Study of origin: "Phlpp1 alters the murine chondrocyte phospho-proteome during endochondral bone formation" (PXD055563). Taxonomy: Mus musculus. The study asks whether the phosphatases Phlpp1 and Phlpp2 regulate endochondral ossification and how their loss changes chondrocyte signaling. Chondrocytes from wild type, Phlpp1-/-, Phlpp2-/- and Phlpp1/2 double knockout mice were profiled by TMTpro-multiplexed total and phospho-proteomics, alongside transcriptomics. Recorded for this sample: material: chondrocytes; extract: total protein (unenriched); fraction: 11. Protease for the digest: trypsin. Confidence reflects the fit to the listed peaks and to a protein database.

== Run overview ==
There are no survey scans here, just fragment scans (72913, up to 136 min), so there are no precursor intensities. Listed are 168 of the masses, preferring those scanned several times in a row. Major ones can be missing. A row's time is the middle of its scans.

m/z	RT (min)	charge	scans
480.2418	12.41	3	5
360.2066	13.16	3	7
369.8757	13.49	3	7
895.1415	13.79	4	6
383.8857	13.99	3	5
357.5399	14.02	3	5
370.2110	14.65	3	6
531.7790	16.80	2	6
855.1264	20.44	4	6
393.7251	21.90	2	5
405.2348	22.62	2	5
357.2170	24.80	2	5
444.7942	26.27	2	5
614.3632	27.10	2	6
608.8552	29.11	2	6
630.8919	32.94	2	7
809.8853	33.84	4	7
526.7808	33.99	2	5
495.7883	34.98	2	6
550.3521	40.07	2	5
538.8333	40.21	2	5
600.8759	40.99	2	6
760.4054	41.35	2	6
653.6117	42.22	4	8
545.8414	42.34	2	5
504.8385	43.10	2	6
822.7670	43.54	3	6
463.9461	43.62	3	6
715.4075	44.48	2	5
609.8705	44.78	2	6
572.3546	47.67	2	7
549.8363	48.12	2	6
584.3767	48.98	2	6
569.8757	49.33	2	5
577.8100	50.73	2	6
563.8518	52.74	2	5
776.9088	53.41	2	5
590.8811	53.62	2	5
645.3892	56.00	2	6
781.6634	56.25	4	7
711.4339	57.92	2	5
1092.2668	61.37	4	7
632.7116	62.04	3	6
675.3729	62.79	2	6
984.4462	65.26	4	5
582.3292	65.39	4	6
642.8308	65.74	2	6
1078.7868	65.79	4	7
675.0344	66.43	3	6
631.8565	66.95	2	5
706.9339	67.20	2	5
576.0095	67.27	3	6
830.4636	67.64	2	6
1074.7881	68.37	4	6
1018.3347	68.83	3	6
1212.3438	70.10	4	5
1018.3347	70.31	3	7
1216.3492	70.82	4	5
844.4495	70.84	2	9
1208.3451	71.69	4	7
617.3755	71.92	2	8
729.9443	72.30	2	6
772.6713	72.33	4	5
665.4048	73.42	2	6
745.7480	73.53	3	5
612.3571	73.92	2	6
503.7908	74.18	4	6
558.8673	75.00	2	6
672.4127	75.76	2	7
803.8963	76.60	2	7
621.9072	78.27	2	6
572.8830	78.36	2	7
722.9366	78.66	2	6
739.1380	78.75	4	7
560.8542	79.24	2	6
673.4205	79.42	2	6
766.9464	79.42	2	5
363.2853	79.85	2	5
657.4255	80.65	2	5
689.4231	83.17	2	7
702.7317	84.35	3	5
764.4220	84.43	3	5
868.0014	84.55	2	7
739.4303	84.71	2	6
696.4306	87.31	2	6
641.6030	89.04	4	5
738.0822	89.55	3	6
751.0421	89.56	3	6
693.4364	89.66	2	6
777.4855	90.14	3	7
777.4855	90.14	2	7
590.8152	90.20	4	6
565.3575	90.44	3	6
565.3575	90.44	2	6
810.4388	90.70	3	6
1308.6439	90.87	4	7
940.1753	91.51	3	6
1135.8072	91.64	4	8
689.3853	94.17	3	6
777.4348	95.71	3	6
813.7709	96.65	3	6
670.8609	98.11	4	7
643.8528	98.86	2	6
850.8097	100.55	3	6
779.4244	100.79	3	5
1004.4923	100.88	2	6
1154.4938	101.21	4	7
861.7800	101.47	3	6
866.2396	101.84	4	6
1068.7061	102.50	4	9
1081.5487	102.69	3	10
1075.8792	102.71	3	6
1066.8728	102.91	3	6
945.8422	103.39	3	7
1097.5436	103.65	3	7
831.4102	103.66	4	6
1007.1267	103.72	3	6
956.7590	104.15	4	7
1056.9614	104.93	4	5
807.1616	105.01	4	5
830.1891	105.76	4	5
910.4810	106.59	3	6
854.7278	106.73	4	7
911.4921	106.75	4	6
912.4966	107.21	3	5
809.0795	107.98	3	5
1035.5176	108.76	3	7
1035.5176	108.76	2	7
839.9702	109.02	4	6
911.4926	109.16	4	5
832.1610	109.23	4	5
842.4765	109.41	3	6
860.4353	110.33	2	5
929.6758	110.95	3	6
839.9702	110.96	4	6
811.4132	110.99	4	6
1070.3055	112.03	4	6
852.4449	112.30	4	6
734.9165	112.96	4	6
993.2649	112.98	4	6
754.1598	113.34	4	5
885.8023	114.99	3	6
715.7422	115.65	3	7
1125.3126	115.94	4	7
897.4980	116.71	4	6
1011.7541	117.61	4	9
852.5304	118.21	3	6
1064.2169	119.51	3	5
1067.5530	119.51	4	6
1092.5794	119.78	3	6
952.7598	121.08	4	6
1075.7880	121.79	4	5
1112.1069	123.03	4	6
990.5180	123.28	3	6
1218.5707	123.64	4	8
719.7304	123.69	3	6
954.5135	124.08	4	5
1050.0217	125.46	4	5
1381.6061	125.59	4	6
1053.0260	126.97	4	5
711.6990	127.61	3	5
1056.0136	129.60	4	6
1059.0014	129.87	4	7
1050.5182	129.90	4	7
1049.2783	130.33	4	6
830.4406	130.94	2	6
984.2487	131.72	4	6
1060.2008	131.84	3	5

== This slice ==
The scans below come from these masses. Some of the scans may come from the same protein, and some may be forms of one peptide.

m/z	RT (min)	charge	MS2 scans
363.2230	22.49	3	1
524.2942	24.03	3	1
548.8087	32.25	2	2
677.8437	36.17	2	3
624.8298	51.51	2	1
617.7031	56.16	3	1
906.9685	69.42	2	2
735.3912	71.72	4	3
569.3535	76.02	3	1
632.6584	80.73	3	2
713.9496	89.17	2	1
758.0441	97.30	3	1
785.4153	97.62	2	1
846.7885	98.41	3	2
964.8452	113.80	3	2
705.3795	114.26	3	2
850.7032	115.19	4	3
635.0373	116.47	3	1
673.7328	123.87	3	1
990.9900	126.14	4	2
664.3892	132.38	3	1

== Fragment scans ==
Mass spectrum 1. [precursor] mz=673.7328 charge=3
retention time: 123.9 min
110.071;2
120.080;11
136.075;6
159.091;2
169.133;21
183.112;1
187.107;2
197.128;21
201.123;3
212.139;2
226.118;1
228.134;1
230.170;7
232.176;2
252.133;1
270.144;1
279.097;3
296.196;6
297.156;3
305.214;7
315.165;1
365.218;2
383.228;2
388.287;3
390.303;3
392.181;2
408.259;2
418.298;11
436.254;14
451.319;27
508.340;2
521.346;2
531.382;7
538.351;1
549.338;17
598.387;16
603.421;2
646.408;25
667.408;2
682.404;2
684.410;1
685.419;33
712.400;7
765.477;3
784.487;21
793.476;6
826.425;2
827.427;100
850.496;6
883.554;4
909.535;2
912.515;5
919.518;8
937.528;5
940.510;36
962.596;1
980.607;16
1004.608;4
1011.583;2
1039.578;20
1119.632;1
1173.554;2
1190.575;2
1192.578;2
Fragment annotation:
F immonium: 120.08
Y immonium: 136.08
VP-CO internal: 169.13
VS internal: 187.11
VP internal: 197.13
YD internal: 279.10
VPV internal: 296.20
tag ion: 305.21
PVVS internal: 383.23
LYD internal: 392.18
a1: 408.26
b1: 436.25
y1: 451.32
a2: 521.35
b2: 549.34
y2: 598.39
y3-H2O: 667.41
a3: 684.41
y3: 685.42
b3: 712.40
y4: 784.49
b4: 827.43
y5: 883.55
a5: 912.52
b5: 940.51
y6-H2O: 962.60
y6: 980.61
a6: 1011.58
b6: 1039.58
Top hit: [TMTpro]-MLYDIVPVVSFK[TMTpro], probability 99%

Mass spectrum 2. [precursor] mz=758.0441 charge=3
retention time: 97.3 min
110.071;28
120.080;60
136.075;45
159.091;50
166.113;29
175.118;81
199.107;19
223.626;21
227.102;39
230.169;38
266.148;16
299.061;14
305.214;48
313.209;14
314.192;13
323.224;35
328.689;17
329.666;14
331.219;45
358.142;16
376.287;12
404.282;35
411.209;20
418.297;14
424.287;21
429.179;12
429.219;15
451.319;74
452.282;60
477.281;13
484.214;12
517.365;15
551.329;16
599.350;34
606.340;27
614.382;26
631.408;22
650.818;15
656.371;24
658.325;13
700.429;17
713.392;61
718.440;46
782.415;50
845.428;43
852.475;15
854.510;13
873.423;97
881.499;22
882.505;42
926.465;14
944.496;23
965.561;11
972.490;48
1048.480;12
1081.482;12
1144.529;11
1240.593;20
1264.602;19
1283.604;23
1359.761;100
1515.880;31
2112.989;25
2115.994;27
Fragment annotation:
F immonium: 120.08
y2++: 166.11
y1: 175.12
y3++: 223.63
tag ion: 305.21
y2-H2O: 313.21
y2-NH3: 314.19
y5++: 329.67
y2: 331.22
PEM internal: 358.14
a1: 424.29
PEMA internal: 429.18
y3-NH3: 429.22
b1: 452.28
PDDR internal: 484.21
b2: 599.35
y11++: 650.82
b3: 656.37
y5: 658.33
b4: 713.39
a5: 845.43
b5: 873.42
y8-NH3: 926.47
a6: 944.50
b6: 972.49
y11-NH3: 1283.60
Top hit: [TMTpro]-FFGGC[Carbamidomethyl]VPEMALTPDDRR, probability 99%

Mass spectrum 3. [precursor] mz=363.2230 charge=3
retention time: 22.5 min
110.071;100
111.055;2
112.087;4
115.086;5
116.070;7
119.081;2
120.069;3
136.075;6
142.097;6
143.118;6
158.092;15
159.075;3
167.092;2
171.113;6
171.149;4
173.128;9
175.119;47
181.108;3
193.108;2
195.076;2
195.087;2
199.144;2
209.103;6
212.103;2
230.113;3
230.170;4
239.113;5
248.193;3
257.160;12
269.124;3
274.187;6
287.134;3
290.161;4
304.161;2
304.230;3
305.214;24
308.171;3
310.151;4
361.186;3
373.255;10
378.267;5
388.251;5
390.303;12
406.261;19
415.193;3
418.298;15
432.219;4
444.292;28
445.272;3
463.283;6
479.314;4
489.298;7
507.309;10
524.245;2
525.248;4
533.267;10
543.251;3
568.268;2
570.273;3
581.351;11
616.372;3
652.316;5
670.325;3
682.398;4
Fragment annotation:
H immonium: 110.07
R-NH3 immonium: 112.09
AV-CO internal: 143.12
y1-NH3: 158.09
AV internal: 171.11
VV-CO internal: 171.15
y1: 175.12
HA-CO internal: 181.11
VV internal: 199.14
HA internal: 209.10
TH internal: 239.11
y2-NH3: 257.16
y2: 274.19
tag ion: 305.21
HAV internal: 308.17
THA internal: 310.15
y3: 373.26
a1: 378.27
b1: 406.26
y4: 444.29
a2: 479.31
b2-H2O: 489.30
b2: 507.31
y5: 581.35
a3: 616.37
y6: 682.40
Top hit: [TMTpro]-TTHAVVR, probability 99%

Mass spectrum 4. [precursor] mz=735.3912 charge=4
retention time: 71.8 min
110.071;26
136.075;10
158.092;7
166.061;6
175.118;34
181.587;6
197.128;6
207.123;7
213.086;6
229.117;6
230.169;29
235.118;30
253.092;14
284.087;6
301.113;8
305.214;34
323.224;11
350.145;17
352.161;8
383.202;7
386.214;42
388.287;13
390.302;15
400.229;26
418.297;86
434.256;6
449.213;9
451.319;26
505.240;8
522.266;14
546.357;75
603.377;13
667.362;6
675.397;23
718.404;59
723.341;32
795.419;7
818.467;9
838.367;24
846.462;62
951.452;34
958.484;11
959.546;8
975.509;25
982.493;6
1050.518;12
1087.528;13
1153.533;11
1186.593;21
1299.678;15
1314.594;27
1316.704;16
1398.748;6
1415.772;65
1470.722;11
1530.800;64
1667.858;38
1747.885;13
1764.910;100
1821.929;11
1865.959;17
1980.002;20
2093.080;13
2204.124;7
Fragment annotation:
H immonium: 110.07
Y immonium: 136.08
y1-NH3: 158.09
y1: 175.12
PH-CO internal: 207.12
VE internal: 229.12
PH internal: 235.12
HD internal: 253.09
QGD internal: 301.11
tag ion: 305.21
PHD internal: 350.15
HDV internal: 352.16
y3-NH3: 383.20
a1: 390.30
y3: 400.23
b1: 418.30
PHDV internal: 449.21
b2: 546.36
b3: 603.38
y5-NH3: 667.36
b4: 718.40
y6-NH3: 795.42
a5: 818.47
b5: 846.46
y7-NH3: 958.48
b6: 959.55
y7: 975.51
y8-NH3: 1087.53
y9-NH3: 1186.59
y10-NH3: 1299.68
y10: 1316.70
y11-NH3: 1398.75
y11: 1415.77
y12: 1530.80
y13: 1667.86
y14-NH3: 1747.89
y14: 1764.91
y15: 1865.96
y16: 1980.00
y17: 2093.08
y18-NH3: 2204.12
Top hit: [TMTpro]-LQGDQINTPHDVLVEYQQRPQR, probability 99%
Looks chimeric with: [TMTpro]-IQEM[Oxidation]SDEVLDSNPYSR, 3+, precursor 735.02. Ions: y4 522.27, b3 675.40, y6 723.34, y7 838.37, y8 951.45, y9 1050.52, b7 1153.53

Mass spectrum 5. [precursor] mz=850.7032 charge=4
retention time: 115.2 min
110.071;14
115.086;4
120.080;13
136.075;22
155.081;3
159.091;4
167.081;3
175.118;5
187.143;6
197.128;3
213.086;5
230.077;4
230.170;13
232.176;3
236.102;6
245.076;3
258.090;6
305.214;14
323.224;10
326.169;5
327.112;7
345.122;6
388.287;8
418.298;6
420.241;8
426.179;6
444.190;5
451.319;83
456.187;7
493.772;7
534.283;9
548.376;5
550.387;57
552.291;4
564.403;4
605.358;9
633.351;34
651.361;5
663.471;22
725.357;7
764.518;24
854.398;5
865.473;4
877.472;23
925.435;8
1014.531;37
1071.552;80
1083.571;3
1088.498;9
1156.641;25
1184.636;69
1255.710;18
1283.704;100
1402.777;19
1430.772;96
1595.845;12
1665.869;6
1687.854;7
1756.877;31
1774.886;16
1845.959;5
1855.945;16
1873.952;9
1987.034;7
Fragment annotation:
H immonium: 110.07
F immonium: 120.08
Y immonium: 136.08
VP internal: 197.13
DN internal: 230.08
ED internal: 245.08
PC[Carbamidomethyl] internal: 258.09
tag ion: 305.21
PC[Carbamidomethyl]S-H2O internal: 327.11
PC[Carbamidomethyl]S internal: 345.12
b1: 420.24
PC[Carbamidomethyl]SV internal: 444.19
y1: 451.32
b2: 534.28
y2: 550.39
PFHGL internal: 552.29
a3: 605.36
b3: 633.35
PFHGLV internal: 651.36
y3: 663.47
y4: 764.52
b5: 877.47
b6: 1014.53
b7: 1071.55
y7: 1156.64
b8: 1184.64
a9: 1255.71
b9: 1283.70
a10: 1402.78
b10: 1430.77
b12: 1687.85
b13-H2O: 1756.88
b13: 1774.89
a14: 1845.96
b14-H2O: 1855.95
b14: 1873.95
b15: 1987.03
Top hit: [TMTpro]-DNVPFHGLVFPC[Carbamidomethyl]SVLGAEDNYTLVK[TMTpro], probability 99%

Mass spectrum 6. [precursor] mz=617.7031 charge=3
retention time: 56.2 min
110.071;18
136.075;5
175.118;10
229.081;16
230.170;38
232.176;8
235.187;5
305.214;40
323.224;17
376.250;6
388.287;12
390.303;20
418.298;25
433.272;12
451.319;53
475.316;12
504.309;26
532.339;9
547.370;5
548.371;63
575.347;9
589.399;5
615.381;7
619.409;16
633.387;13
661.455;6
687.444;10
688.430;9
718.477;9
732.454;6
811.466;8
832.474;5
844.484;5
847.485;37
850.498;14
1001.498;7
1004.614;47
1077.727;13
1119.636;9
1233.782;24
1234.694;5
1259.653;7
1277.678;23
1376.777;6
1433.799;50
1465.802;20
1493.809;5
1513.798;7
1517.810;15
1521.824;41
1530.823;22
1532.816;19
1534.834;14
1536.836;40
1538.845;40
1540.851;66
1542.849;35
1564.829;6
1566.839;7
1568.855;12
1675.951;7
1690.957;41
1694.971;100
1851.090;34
Fragment annotation:
tag ion: 305.21
a1: 390.30
b1: 418.30
y1: 451.32
b2: 475.32
b3: 532.34
y2: 548.37
b4-H2O: 615.38
b4: 633.39
y3-NH3: 687.44
b5: 732.45
b6: 847.49
y6: 1004.61
y7: 1119.64
y10: 1376.78
y11: 1433.80
parent: 1851.09
Top hit: [TMTpro]-IGGTVDNSVRPK[TMTpro], probability 99%

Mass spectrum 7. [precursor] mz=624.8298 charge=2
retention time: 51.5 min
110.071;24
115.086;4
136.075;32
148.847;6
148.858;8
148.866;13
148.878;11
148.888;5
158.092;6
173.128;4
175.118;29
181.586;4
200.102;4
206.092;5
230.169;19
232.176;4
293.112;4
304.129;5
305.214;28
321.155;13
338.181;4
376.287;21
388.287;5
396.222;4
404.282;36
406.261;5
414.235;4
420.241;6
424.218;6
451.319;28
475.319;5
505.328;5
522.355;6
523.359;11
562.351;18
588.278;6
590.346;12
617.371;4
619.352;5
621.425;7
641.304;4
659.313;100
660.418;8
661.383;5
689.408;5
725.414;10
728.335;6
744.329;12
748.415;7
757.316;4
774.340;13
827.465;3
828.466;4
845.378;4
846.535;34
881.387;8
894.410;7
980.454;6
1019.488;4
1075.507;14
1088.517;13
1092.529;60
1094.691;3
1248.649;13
Fragment annotation:
Y immonium: 136.08
y1-NH3: 158.09
y1: 175.12
tag ion: 305.21
y2-NH3: 321.16
y2: 338.18
a1: 376.29
b1: 404.28
b2: 475.32
a3: 562.35
y4: 588.28
b3: 590.35
y5-H2O: 641.30
y5: 659.31
b4: 661.38
b5: 748.42
y6-NH3: 757.32
y6: 774.34
y7: 845.38
parent: 1248.65
Top hit: [TMTpro]-VAN[Deamidated]ASYYR, probability 99%

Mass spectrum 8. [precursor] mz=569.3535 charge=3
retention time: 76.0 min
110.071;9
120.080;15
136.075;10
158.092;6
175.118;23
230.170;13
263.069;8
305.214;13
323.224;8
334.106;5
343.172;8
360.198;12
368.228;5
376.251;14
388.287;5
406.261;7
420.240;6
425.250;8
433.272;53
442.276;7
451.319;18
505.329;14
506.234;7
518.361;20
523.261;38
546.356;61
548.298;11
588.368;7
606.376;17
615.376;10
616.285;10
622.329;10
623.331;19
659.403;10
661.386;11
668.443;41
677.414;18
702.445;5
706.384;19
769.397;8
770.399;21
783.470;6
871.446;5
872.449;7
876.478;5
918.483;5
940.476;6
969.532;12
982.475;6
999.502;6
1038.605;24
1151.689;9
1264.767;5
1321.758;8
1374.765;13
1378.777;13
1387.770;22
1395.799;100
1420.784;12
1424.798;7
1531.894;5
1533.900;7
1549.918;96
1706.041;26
Fragment annotation:
y1-NH3: 158.09
y1: 175.12
tag ion: 305.21
y3-NH3: 368.23
y4-NH3: 425.25
y4: 442.28
y6: 668.44
y7: 783.47
y9: 969.53
b4: 1038.61
b5: 1151.69
b6: 1264.77
parent: 1706.04
Top hit: [TMTpro]-K[TMTpro]GEDILGPLR, probability 90%

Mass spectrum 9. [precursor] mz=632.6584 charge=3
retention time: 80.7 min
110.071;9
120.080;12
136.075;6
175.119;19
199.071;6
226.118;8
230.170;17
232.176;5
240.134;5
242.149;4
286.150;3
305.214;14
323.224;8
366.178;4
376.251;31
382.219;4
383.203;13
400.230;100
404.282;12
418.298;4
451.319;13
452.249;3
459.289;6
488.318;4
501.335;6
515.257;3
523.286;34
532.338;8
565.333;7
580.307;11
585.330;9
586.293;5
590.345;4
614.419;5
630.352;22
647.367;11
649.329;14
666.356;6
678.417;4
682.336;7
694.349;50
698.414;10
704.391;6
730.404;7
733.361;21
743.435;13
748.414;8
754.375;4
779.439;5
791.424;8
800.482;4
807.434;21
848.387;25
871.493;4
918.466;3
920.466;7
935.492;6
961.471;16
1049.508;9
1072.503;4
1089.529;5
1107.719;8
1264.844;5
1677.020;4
Fragment annotation:
F immonium: 120.08
y1: 175.12
PQ internal: 226.12
LQ internal: 242.15
y2-NH3: 286.15
tag ion: 305.21
b1: 376.25
y3-H2O: 382.22
y3-NH3: 383.20
y3: 400.23
b2-CH4SO: 459.29
y4: 515.26
b2: 523.29
b3: 580.31
y5: 586.29
b4-CH4SO: 630.35
a4: 666.36
b4: 694.35
y6: 733.36
b5-CH4SO: 743.44
a5: 779.44
b5: 807.43
y7: 848.39
b6-CH4SO: 871.49
b6-NH3: 918.47
b6: 935.49
y8: 961.47
y9-NH3: 1072.50
y9: 1089.53
Top hit: [TMTpro]-AM[Oxidation]GNLQIDFADPQR, probability 99%
Looks chimeric with: [TMTpro]-VQDTVEESSESILR, 3+, precursor 632.67. Ions: y4 488.32, b2 532.34, b3 647.37, y6 704.39, b4 748.41, y7 791.42, y8 920.47, y9 1049.51

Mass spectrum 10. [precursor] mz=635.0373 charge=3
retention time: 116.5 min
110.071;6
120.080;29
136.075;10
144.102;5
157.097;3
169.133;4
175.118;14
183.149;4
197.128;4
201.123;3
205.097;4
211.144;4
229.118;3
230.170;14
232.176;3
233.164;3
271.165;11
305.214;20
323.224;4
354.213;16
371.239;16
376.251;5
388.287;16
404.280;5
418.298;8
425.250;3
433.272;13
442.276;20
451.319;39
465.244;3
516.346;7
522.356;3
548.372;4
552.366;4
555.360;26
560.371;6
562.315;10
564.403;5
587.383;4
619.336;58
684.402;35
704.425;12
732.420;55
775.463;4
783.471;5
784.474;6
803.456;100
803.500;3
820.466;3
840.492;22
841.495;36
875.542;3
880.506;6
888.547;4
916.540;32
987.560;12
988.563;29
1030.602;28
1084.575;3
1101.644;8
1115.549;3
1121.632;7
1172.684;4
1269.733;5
Fragment annotation:
F immonium: 120.08
GV internal: 157.10
PV-CO internal: 169.13
y1: 175.12
PV internal: 197.13
VE-CO internal: 201.12
FG internal: 205.10
VE internal: 229.12
tag ion: 305.21
y3-NH3: 354.21
y3: 371.24
y4-NH3: 425.25
b1: 433.27
y4: 442.28
y5: 555.36
b2: 562.32
b3: 619.34
y6: 684.40
a4: 704.43
b4: 732.42
a5: 775.46
y7: 783.47
b5: 803.46
y8: 840.49
a6: 888.55
b6: 916.54
y9: 987.56
Top hit: [TMTpro]-QEGLALFGVELAPVR, probability 99%

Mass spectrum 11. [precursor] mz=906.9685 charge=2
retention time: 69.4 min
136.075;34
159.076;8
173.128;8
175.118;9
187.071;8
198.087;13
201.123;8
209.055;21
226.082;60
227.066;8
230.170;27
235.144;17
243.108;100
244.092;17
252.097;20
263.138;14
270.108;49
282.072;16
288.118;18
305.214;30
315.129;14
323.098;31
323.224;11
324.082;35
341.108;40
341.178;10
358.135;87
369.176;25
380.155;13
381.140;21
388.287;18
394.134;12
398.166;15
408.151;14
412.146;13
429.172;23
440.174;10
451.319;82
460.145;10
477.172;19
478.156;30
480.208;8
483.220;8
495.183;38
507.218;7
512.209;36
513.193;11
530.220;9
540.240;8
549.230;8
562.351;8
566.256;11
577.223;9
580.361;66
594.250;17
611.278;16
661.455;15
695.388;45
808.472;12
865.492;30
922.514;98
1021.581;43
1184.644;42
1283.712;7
Fragment annotation:
Y immonium: 136.08
DA-CO internal: 159.08
TV-CO internal: 173.13
DA internal: 187.07
TV internal: 201.12
b2-NH3: 226.08
VY-CO internal: 235.14
b2: 243.11
QD internal: 244.09
VY internal: 263.14
DAT-H2O internal: 270.11
DAT internal: 288.12
tag ion: 305.21
QDA internal: 315.13
b3-NH3: 341.11
b3: 358.14
b4-NH3: 412.15
b4: 429.17
y1: 451.32
b5-H2O: 512.21
b5-NH3: 513.19
b5: 530.22
y2-H2O: 562.35
y2: 580.36
b6-H2O: 611.28
y3: 695.39
y4: 808.47
y5: 865.49
y6: 922.51
y7: 1021.58
y8: 1184.64
y9: 1283.71
Top hit: NQDATVYVGGLDEK[TMTpro], probability 99%

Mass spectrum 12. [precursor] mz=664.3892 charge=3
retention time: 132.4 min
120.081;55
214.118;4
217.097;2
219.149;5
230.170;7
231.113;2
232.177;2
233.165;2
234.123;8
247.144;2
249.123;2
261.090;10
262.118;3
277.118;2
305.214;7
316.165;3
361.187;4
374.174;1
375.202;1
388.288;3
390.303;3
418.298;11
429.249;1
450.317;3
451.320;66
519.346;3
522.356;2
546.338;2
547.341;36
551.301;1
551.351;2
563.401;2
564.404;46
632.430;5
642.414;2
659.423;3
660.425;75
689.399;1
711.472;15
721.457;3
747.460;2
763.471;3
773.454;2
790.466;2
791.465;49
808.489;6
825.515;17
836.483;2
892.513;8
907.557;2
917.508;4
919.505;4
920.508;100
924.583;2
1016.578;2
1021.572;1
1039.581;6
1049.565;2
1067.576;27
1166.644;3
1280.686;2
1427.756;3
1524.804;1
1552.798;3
Fragment annotation:
F immonium: 120.08
VN internal: 214.12
FV-CO internal: 219.15
NF-CO internal: 234.12
FV internal: 247.14
EF-CO internal: 249.12
ME internal: 261.09
NF internal: 262.12
EF internal: 277.12
tag ion: 305.21
FVN internal: 361.19
EIM internal: 374.17
NFL internal: 375.20
a1: 390.30
b1: 418.30
y1: 451.32
a2: 519.35
b2: 547.34
y2: 564.40
a3: 632.43
b3-H2O: 642.41
b3: 660.43
y3: 711.47
a4: 763.47
b4-H2O: 773.45
b4: 791.47
y4-NH3: 808.49
y4: 825.52
a5: 892.51
y5-NH3: 907.56
b5: 920.51
y5: 924.58
a6: 1039.58
b6-H2O: 1049.57
b6: 1067.58
b7: 1166.64
b8: 1280.69
b9: 1427.76
Top hit: [TMTpro]-LEIMEFVNFLK[TMTpro], probability 99%

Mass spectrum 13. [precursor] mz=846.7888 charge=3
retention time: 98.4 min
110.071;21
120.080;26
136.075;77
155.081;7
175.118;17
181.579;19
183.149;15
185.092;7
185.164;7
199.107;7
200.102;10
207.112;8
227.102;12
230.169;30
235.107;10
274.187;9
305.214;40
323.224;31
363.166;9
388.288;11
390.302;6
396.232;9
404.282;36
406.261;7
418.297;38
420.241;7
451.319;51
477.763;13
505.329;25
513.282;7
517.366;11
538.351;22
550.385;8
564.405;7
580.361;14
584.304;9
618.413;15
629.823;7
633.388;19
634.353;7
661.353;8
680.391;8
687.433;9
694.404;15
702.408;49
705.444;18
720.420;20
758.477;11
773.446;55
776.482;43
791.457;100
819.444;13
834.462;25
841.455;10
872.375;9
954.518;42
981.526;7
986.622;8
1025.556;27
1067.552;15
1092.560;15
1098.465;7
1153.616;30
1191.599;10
Fragment annotation:
F immonium: 120.08
Y immonium: 136.08
AQ internal: 200.10
AY-CO internal: 207.11
AY internal: 235.11
tag ion: 305.21
YAQ internal: 363.17
b1: 404.28
y1: 451.32
b2: 505.33
y2: 580.36
b3: 633.39
y3: 694.40
b4-H2O: 702.41
b4: 720.42
b5-H2O: 773.45
b5: 791.46
y5-CH4SO: 834.46
b6: 954.52
y6-CH4SO: 981.53
b7: 1025.56
b8: 1153.62
Top hit: [TMTpro]-VTQSAYAQIVQFGM[Oxidation]NEK[TMTpro], probability 99%

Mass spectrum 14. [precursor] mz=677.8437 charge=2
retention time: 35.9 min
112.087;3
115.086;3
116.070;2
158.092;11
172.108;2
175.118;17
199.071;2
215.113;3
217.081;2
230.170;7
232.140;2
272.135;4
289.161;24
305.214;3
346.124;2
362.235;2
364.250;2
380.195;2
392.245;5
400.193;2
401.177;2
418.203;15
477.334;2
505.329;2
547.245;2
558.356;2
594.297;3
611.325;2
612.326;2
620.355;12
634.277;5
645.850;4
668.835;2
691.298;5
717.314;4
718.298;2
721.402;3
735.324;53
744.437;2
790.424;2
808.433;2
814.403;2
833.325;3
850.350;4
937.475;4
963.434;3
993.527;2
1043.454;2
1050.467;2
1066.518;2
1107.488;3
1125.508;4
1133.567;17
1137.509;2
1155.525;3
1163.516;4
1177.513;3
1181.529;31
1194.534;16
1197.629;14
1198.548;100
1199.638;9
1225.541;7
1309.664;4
Fragment annotation:
R-NH3 immonium: 112.09
y1-NH3: 158.09
y1: 175.12
DT-H2O internal: 199.07
y2-NH3: 215.11
DT internal: 217.08
y2: 232.14
y3-NH3: 272.14
y3: 289.16
tag ion: 305.21
SEE internal: 346.12
a1: 364.25
b1: 392.25
y4-H2O: 400.19
y4-NH3: 401.18
y4: 418.20
a2: 477.33
b2: 505.33
y5: 547.25
b3: 620.36
y6: 634.28
parent-H2O++: 668.84
y7-H2O: 717.31
y7-NH3: 718.30
b4: 721.40
y7: 735.32
b5-H2O: 790.42
b5: 808.43
y8-NH3: 833.33
y8: 850.35
b6: 937.48
y9: 963.43
b7: 1066.52
Top hit: [TMTpro]-SLDTSEEGGR, probability 99%

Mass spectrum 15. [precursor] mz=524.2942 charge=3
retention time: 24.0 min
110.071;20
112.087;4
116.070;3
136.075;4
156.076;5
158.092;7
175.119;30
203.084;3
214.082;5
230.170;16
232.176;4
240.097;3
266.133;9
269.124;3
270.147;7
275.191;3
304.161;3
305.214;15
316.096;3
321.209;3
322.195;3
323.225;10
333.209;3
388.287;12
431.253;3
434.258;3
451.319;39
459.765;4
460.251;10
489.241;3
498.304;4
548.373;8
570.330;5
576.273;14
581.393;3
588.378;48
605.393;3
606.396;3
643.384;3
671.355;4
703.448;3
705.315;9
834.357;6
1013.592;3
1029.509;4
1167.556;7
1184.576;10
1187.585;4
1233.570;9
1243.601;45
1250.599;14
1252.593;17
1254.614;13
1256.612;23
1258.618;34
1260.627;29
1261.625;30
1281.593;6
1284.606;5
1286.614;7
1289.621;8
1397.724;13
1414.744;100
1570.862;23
Fragment annotation:
R-NH3 immonium: 112.09
y1-NH3: 158.09
y1: 175.12
y2: 304.16
tag ion: 305.21
y4: 489.24
b3++: 498.30
b5++: 570.33
y5: 576.27
y6: 705.32
y7: 834.36
parent: 1570.86
Top hit: [TMTpro]-K[TMTpro]EESGQER, probability 90%

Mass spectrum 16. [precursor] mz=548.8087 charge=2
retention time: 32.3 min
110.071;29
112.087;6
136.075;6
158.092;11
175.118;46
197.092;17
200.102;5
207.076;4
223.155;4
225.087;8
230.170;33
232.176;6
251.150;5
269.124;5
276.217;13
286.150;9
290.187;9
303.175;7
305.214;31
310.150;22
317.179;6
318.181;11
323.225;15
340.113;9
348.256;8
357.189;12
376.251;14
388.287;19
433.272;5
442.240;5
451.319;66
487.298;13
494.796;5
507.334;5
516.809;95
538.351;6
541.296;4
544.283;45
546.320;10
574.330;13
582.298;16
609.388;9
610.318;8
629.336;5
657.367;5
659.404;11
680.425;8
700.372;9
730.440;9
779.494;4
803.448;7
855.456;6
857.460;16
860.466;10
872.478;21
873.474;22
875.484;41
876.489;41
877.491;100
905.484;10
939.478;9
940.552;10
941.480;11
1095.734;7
Fragment annotation:
R-NH3 immonium: 112.09
y1-NH3: 158.09
y1: 175.12
y2-NH3: 286.15
y2: 303.18
tag ion: 305.21
a1: 348.26
y3-NH3: 357.19
b1: 376.25
y4: 487.30
parent-CH4SO++: 516.81
b3-CH4SO: 546.32
y5: 574.33
b3: 610.32
y6-CH4SO: 657.37
b4-CH4SO: 659.40
b5-CH4SO: 730.44
Top hit: [TMTpro]-AM[Oxidation]SIAQR, probability 85%; else [TMTpro]-AM[Oxidation]SLAQR, probability 5%

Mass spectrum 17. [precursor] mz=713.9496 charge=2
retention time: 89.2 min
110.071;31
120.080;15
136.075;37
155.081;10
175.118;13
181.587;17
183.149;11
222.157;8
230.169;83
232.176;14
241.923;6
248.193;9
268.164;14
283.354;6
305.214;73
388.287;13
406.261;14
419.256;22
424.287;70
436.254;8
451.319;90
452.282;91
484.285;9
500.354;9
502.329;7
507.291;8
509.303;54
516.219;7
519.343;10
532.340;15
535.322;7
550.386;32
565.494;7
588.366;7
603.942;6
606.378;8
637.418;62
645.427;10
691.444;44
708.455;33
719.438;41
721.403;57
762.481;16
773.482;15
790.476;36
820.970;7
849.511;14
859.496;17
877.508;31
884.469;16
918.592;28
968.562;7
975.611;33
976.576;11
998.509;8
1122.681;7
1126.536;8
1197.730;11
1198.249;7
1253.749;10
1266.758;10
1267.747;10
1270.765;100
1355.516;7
Fragment annotation:
F immonium: 120.08
GP internal: 155.08
GPL internal: 268.16
tag ion: 305.21
a1: 424.29
y1: 451.32
b1: 452.28
b2: 509.30
y2: 550.39
y3: 637.42
a4: 691.44
y4: 708.46
b4: 719.44
a5: 762.48
b5: 790.48
a6: 849.51
b6-H2O: 859.50
b6: 877.51
y6: 918.59
y7: 975.61
b7: 976.58
Top hit: [TMTpro]-FGPLASVK[TMTpro], probability 99%

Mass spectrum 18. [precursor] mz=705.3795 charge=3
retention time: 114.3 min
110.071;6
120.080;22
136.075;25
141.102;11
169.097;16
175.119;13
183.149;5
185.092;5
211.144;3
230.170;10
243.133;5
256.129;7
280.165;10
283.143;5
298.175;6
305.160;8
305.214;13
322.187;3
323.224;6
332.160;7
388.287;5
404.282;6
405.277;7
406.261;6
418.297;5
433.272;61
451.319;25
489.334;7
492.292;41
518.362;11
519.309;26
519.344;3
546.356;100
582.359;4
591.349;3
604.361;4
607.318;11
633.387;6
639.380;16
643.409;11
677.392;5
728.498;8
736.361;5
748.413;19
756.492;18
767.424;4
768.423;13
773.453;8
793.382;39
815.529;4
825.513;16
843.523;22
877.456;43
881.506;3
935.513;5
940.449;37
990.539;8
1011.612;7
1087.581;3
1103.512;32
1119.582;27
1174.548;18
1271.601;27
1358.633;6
Fragment annotation:
F immonium: 120.08
Y immonium: 136.08
PA-CO internal: 141.10
PA internal: 169.10
y1: 175.12
LP-CO internal: 183.15
SP internal: 185.09
LP internal: 211.14
SPA internal: 256.13
PLS-H2O internal: 280.17
PLS internal: 298.18
y2-NH3: 305.16
tag ion: 305.21
y2: 322.19
PAY internal: 332.16
a1: 405.28
b1: 433.27
y4: 492.29
a2: 518.36
b2: 546.36
y5: 607.32
b3: 643.41
a4: 728.50
y6: 736.36
b4: 756.49
y7: 793.38
a5: 815.53
b5-H2O: 825.51
b5: 843.52
y8: 940.45
b7: 1011.61
y9: 1103.51
y10: 1174.55
y11: 1271.60
y12: 1358.63
Top hit: [TMTpro]-QLPLSPAYFGEDGIFR, probability 99%
Looks chimeric with: [TMTpro]-TLNDELEIIEGMK[TMTpro], 3+, precursor 705.06. Ions: y1 451.32, b2 519.34, y2 582.36, b3 633.39, y3 639.38, b4 748.41, y4 768.42, b5 877.46, y5 881.51, b6 990.54, b7 1119.58

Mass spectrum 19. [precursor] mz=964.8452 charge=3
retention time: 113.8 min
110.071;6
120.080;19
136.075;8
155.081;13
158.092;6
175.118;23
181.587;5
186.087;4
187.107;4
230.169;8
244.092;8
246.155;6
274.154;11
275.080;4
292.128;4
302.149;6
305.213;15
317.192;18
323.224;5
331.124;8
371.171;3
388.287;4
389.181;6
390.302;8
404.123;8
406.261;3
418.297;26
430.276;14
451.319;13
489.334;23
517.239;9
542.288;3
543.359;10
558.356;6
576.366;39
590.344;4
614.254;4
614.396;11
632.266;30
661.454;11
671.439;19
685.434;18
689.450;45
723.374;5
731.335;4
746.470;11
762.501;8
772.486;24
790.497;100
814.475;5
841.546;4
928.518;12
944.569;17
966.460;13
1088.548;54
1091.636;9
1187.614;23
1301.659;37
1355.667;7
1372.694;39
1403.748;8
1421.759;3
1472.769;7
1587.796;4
Fragment annotation:
F immonium: 120.08
PG internal: 155.08
y1-NH3: 158.09
y1: 175.12
AN internal: 186.09
NE internal: 244.09
y2: 246.16
C[Carbamidomethyl]N internal: 275.08
GFS internal: 292.13
PGF internal: 302.15
tag ion: 305.21
y3: 317.19
SGAD internal: 331.12
PGFS internal: 389.18
a1: 390.30
C[Carbamidomethyl]NE internal: 404.12
b1: 418.30
y4: 430.28
b2: 489.33
PGFSGA internal: 517.24
y5: 543.36
b3-H2O: 558.36
b3: 576.37
y6: 614.40
a4: 661.45
b4-H2O: 671.44
y7: 685.43
b4: 689.45
a5: 762.50
b5-H2O: 772.49
b5: 790.50
y8: 814.48
y9: 928.52
b7: 944.57
y19-NH3++: 966.46
y10: 1088.55
b8: 1091.64
y11: 1187.61
y12: 1301.66
y13-NH3: 1355.67
y13: 1372.69
b12-H2O: 1403.75
b12: 1421.76
Top hit: [TMTpro]-LASLTPGFSGADVANVC[Carbamidomethyl]NEAALIAAR, probability 99%

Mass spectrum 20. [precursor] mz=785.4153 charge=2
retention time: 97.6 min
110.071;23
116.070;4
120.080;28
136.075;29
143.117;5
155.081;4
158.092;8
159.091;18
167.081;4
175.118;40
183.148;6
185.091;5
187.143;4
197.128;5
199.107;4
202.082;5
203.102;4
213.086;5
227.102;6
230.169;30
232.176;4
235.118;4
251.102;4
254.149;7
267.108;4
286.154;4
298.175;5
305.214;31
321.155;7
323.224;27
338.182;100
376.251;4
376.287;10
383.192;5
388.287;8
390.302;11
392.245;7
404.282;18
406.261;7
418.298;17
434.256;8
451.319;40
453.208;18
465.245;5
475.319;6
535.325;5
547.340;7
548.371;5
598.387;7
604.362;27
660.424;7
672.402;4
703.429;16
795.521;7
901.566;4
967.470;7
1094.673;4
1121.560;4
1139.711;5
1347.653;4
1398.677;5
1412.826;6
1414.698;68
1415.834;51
Fragment annotation:
Y immonium: 136.08
y1-NH3: 158.09
W immonium: 159.09
y1: 175.12
tag ion: 305.21
y2-NH3: 321.16
y2: 338.18
a1: 376.29
b1: 404.28
y3: 453.21
b2: 475.32
b3: 604.36
b4: 703.43
Top hit: [TMTpro]-VAEVWLDDYR, probability 99%

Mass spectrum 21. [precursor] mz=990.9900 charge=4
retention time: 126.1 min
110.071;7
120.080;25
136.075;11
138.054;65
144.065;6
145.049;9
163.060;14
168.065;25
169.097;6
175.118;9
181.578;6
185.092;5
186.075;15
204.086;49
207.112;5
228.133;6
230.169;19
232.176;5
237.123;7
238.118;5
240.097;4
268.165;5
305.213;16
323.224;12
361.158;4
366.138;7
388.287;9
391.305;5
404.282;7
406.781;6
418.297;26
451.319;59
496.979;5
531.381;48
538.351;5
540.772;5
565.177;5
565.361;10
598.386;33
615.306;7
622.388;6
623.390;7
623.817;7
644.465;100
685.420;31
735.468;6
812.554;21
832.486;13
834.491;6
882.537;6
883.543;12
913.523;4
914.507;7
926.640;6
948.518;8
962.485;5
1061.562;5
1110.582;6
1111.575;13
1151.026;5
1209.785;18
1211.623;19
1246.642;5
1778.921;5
Fragment annotation: none
Top hit: no reliable match

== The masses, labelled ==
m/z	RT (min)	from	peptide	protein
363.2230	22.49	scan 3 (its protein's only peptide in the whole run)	[TMTpro]-TTHAVVR	Ada (rests on one peptide)
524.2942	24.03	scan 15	[TMTpro]-K[TMTpro]EESGQER	Pbxip1
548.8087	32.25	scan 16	[TMTpro]-AM[Oxidation]SIAQR	Ncapg
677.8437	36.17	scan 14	[TMTpro]-SLDTSEEGGR	Ncapg
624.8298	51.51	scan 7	[TMTpro]-VAN[Deamidated]ASYYR	U2surp
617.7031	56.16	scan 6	[TMTpro]-IGGTVDNSVRPK[TMTpro]	Ano6
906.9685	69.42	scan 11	NQDATVYVGGLDEK[TMTpro]	Sf3b4
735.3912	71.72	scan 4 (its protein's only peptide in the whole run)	[TMTpro]-LQGDQINTPHDVLVEYQQRPQR	Upp1 (rests on one peptide)
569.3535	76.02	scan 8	[TMTpro]-K[TMTpro]GEDILGPLR	Mars1
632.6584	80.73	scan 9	[TMTpro]-AM[Oxidation]GNLQIDFADPQR	Gnai2
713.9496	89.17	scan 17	[TMTpro]-FGPLASVK[TMTpro]	U2surp
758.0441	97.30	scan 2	[TMTpro]-FFGGC[Carbamidomethyl]VPEMALTPDDRR	Mars1
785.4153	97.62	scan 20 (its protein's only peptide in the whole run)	[TMTpro]-VAEVWLDDYR	Galnt5 (rests on one peptide)
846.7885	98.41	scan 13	[TMTpro]-VTQSAYAQIVQFGM[Oxidation]NEK[TMTpro]	Afg3l2
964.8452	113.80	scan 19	[TMTpro]-LASLTPGFSGADVANVC[Carbamidomethyl]NEAALIAAR	Afg3l2
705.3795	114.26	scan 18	[TMTpro]-QLPLSPAYFGEDGIFR	Pbxip1
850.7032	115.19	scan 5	[TMTpro]-DNVPFHGLVFPC[Carbamidomethyl]SVLGAEDNYTLVK[TMTpro]	Mars1
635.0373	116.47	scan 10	[TMTpro]-QEGLALFGVELAPVR	Pbxip1
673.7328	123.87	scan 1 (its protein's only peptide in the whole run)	[TMTpro]-MLYDIVPVVSFK[TMTpro]	Mb21d2 (rests on one peptide)
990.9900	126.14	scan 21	not assigned	-
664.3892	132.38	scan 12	[TMTpro]-LEIMEFVNFLK[TMTpro]	Afg3l2 (or a close relative)

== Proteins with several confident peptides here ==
- Scans 2, 5 and 8: 3 peptides of Methionine--tRNA ligase, cytoplasmic (Mars1, Q68FL6). These scans cover residues 109-118, 557-581 and 666-682 of its 902 residues.
- Scans 7 and 17: 2 peptides of U2 snRNP-associated SURP motif-containing protein (U2surp, Q6NV83). These scans cover residues 297-304 and 609-616 of its 1029 residues.
- Scans 10, 15 and 18: 3 peptides of Pre-B-cell leukemia transcription factor-interacting protein 1 (Pbxip1, Q3TVI8). These scans cover residues 495-502, 593-607 and 631-646 of its 727 residues.
- Scans 12, 13 and 19: 3 peptides of Mitochondrial inner membrane m-AAA protease component AFG3L2 (Afg3l2, Q8JZQ2). These scans cover residues 317-327, 508-533 and 652-668 of its 802 residues. 1 of the peptides could also come from a close relative.
- Scans 14 and 16: 2 peptides of Non-SMC condensin I complex, subunit G (Ncapg, E9PWG6). These scans cover residues 240-246 and 411-420 of its 1004 residues.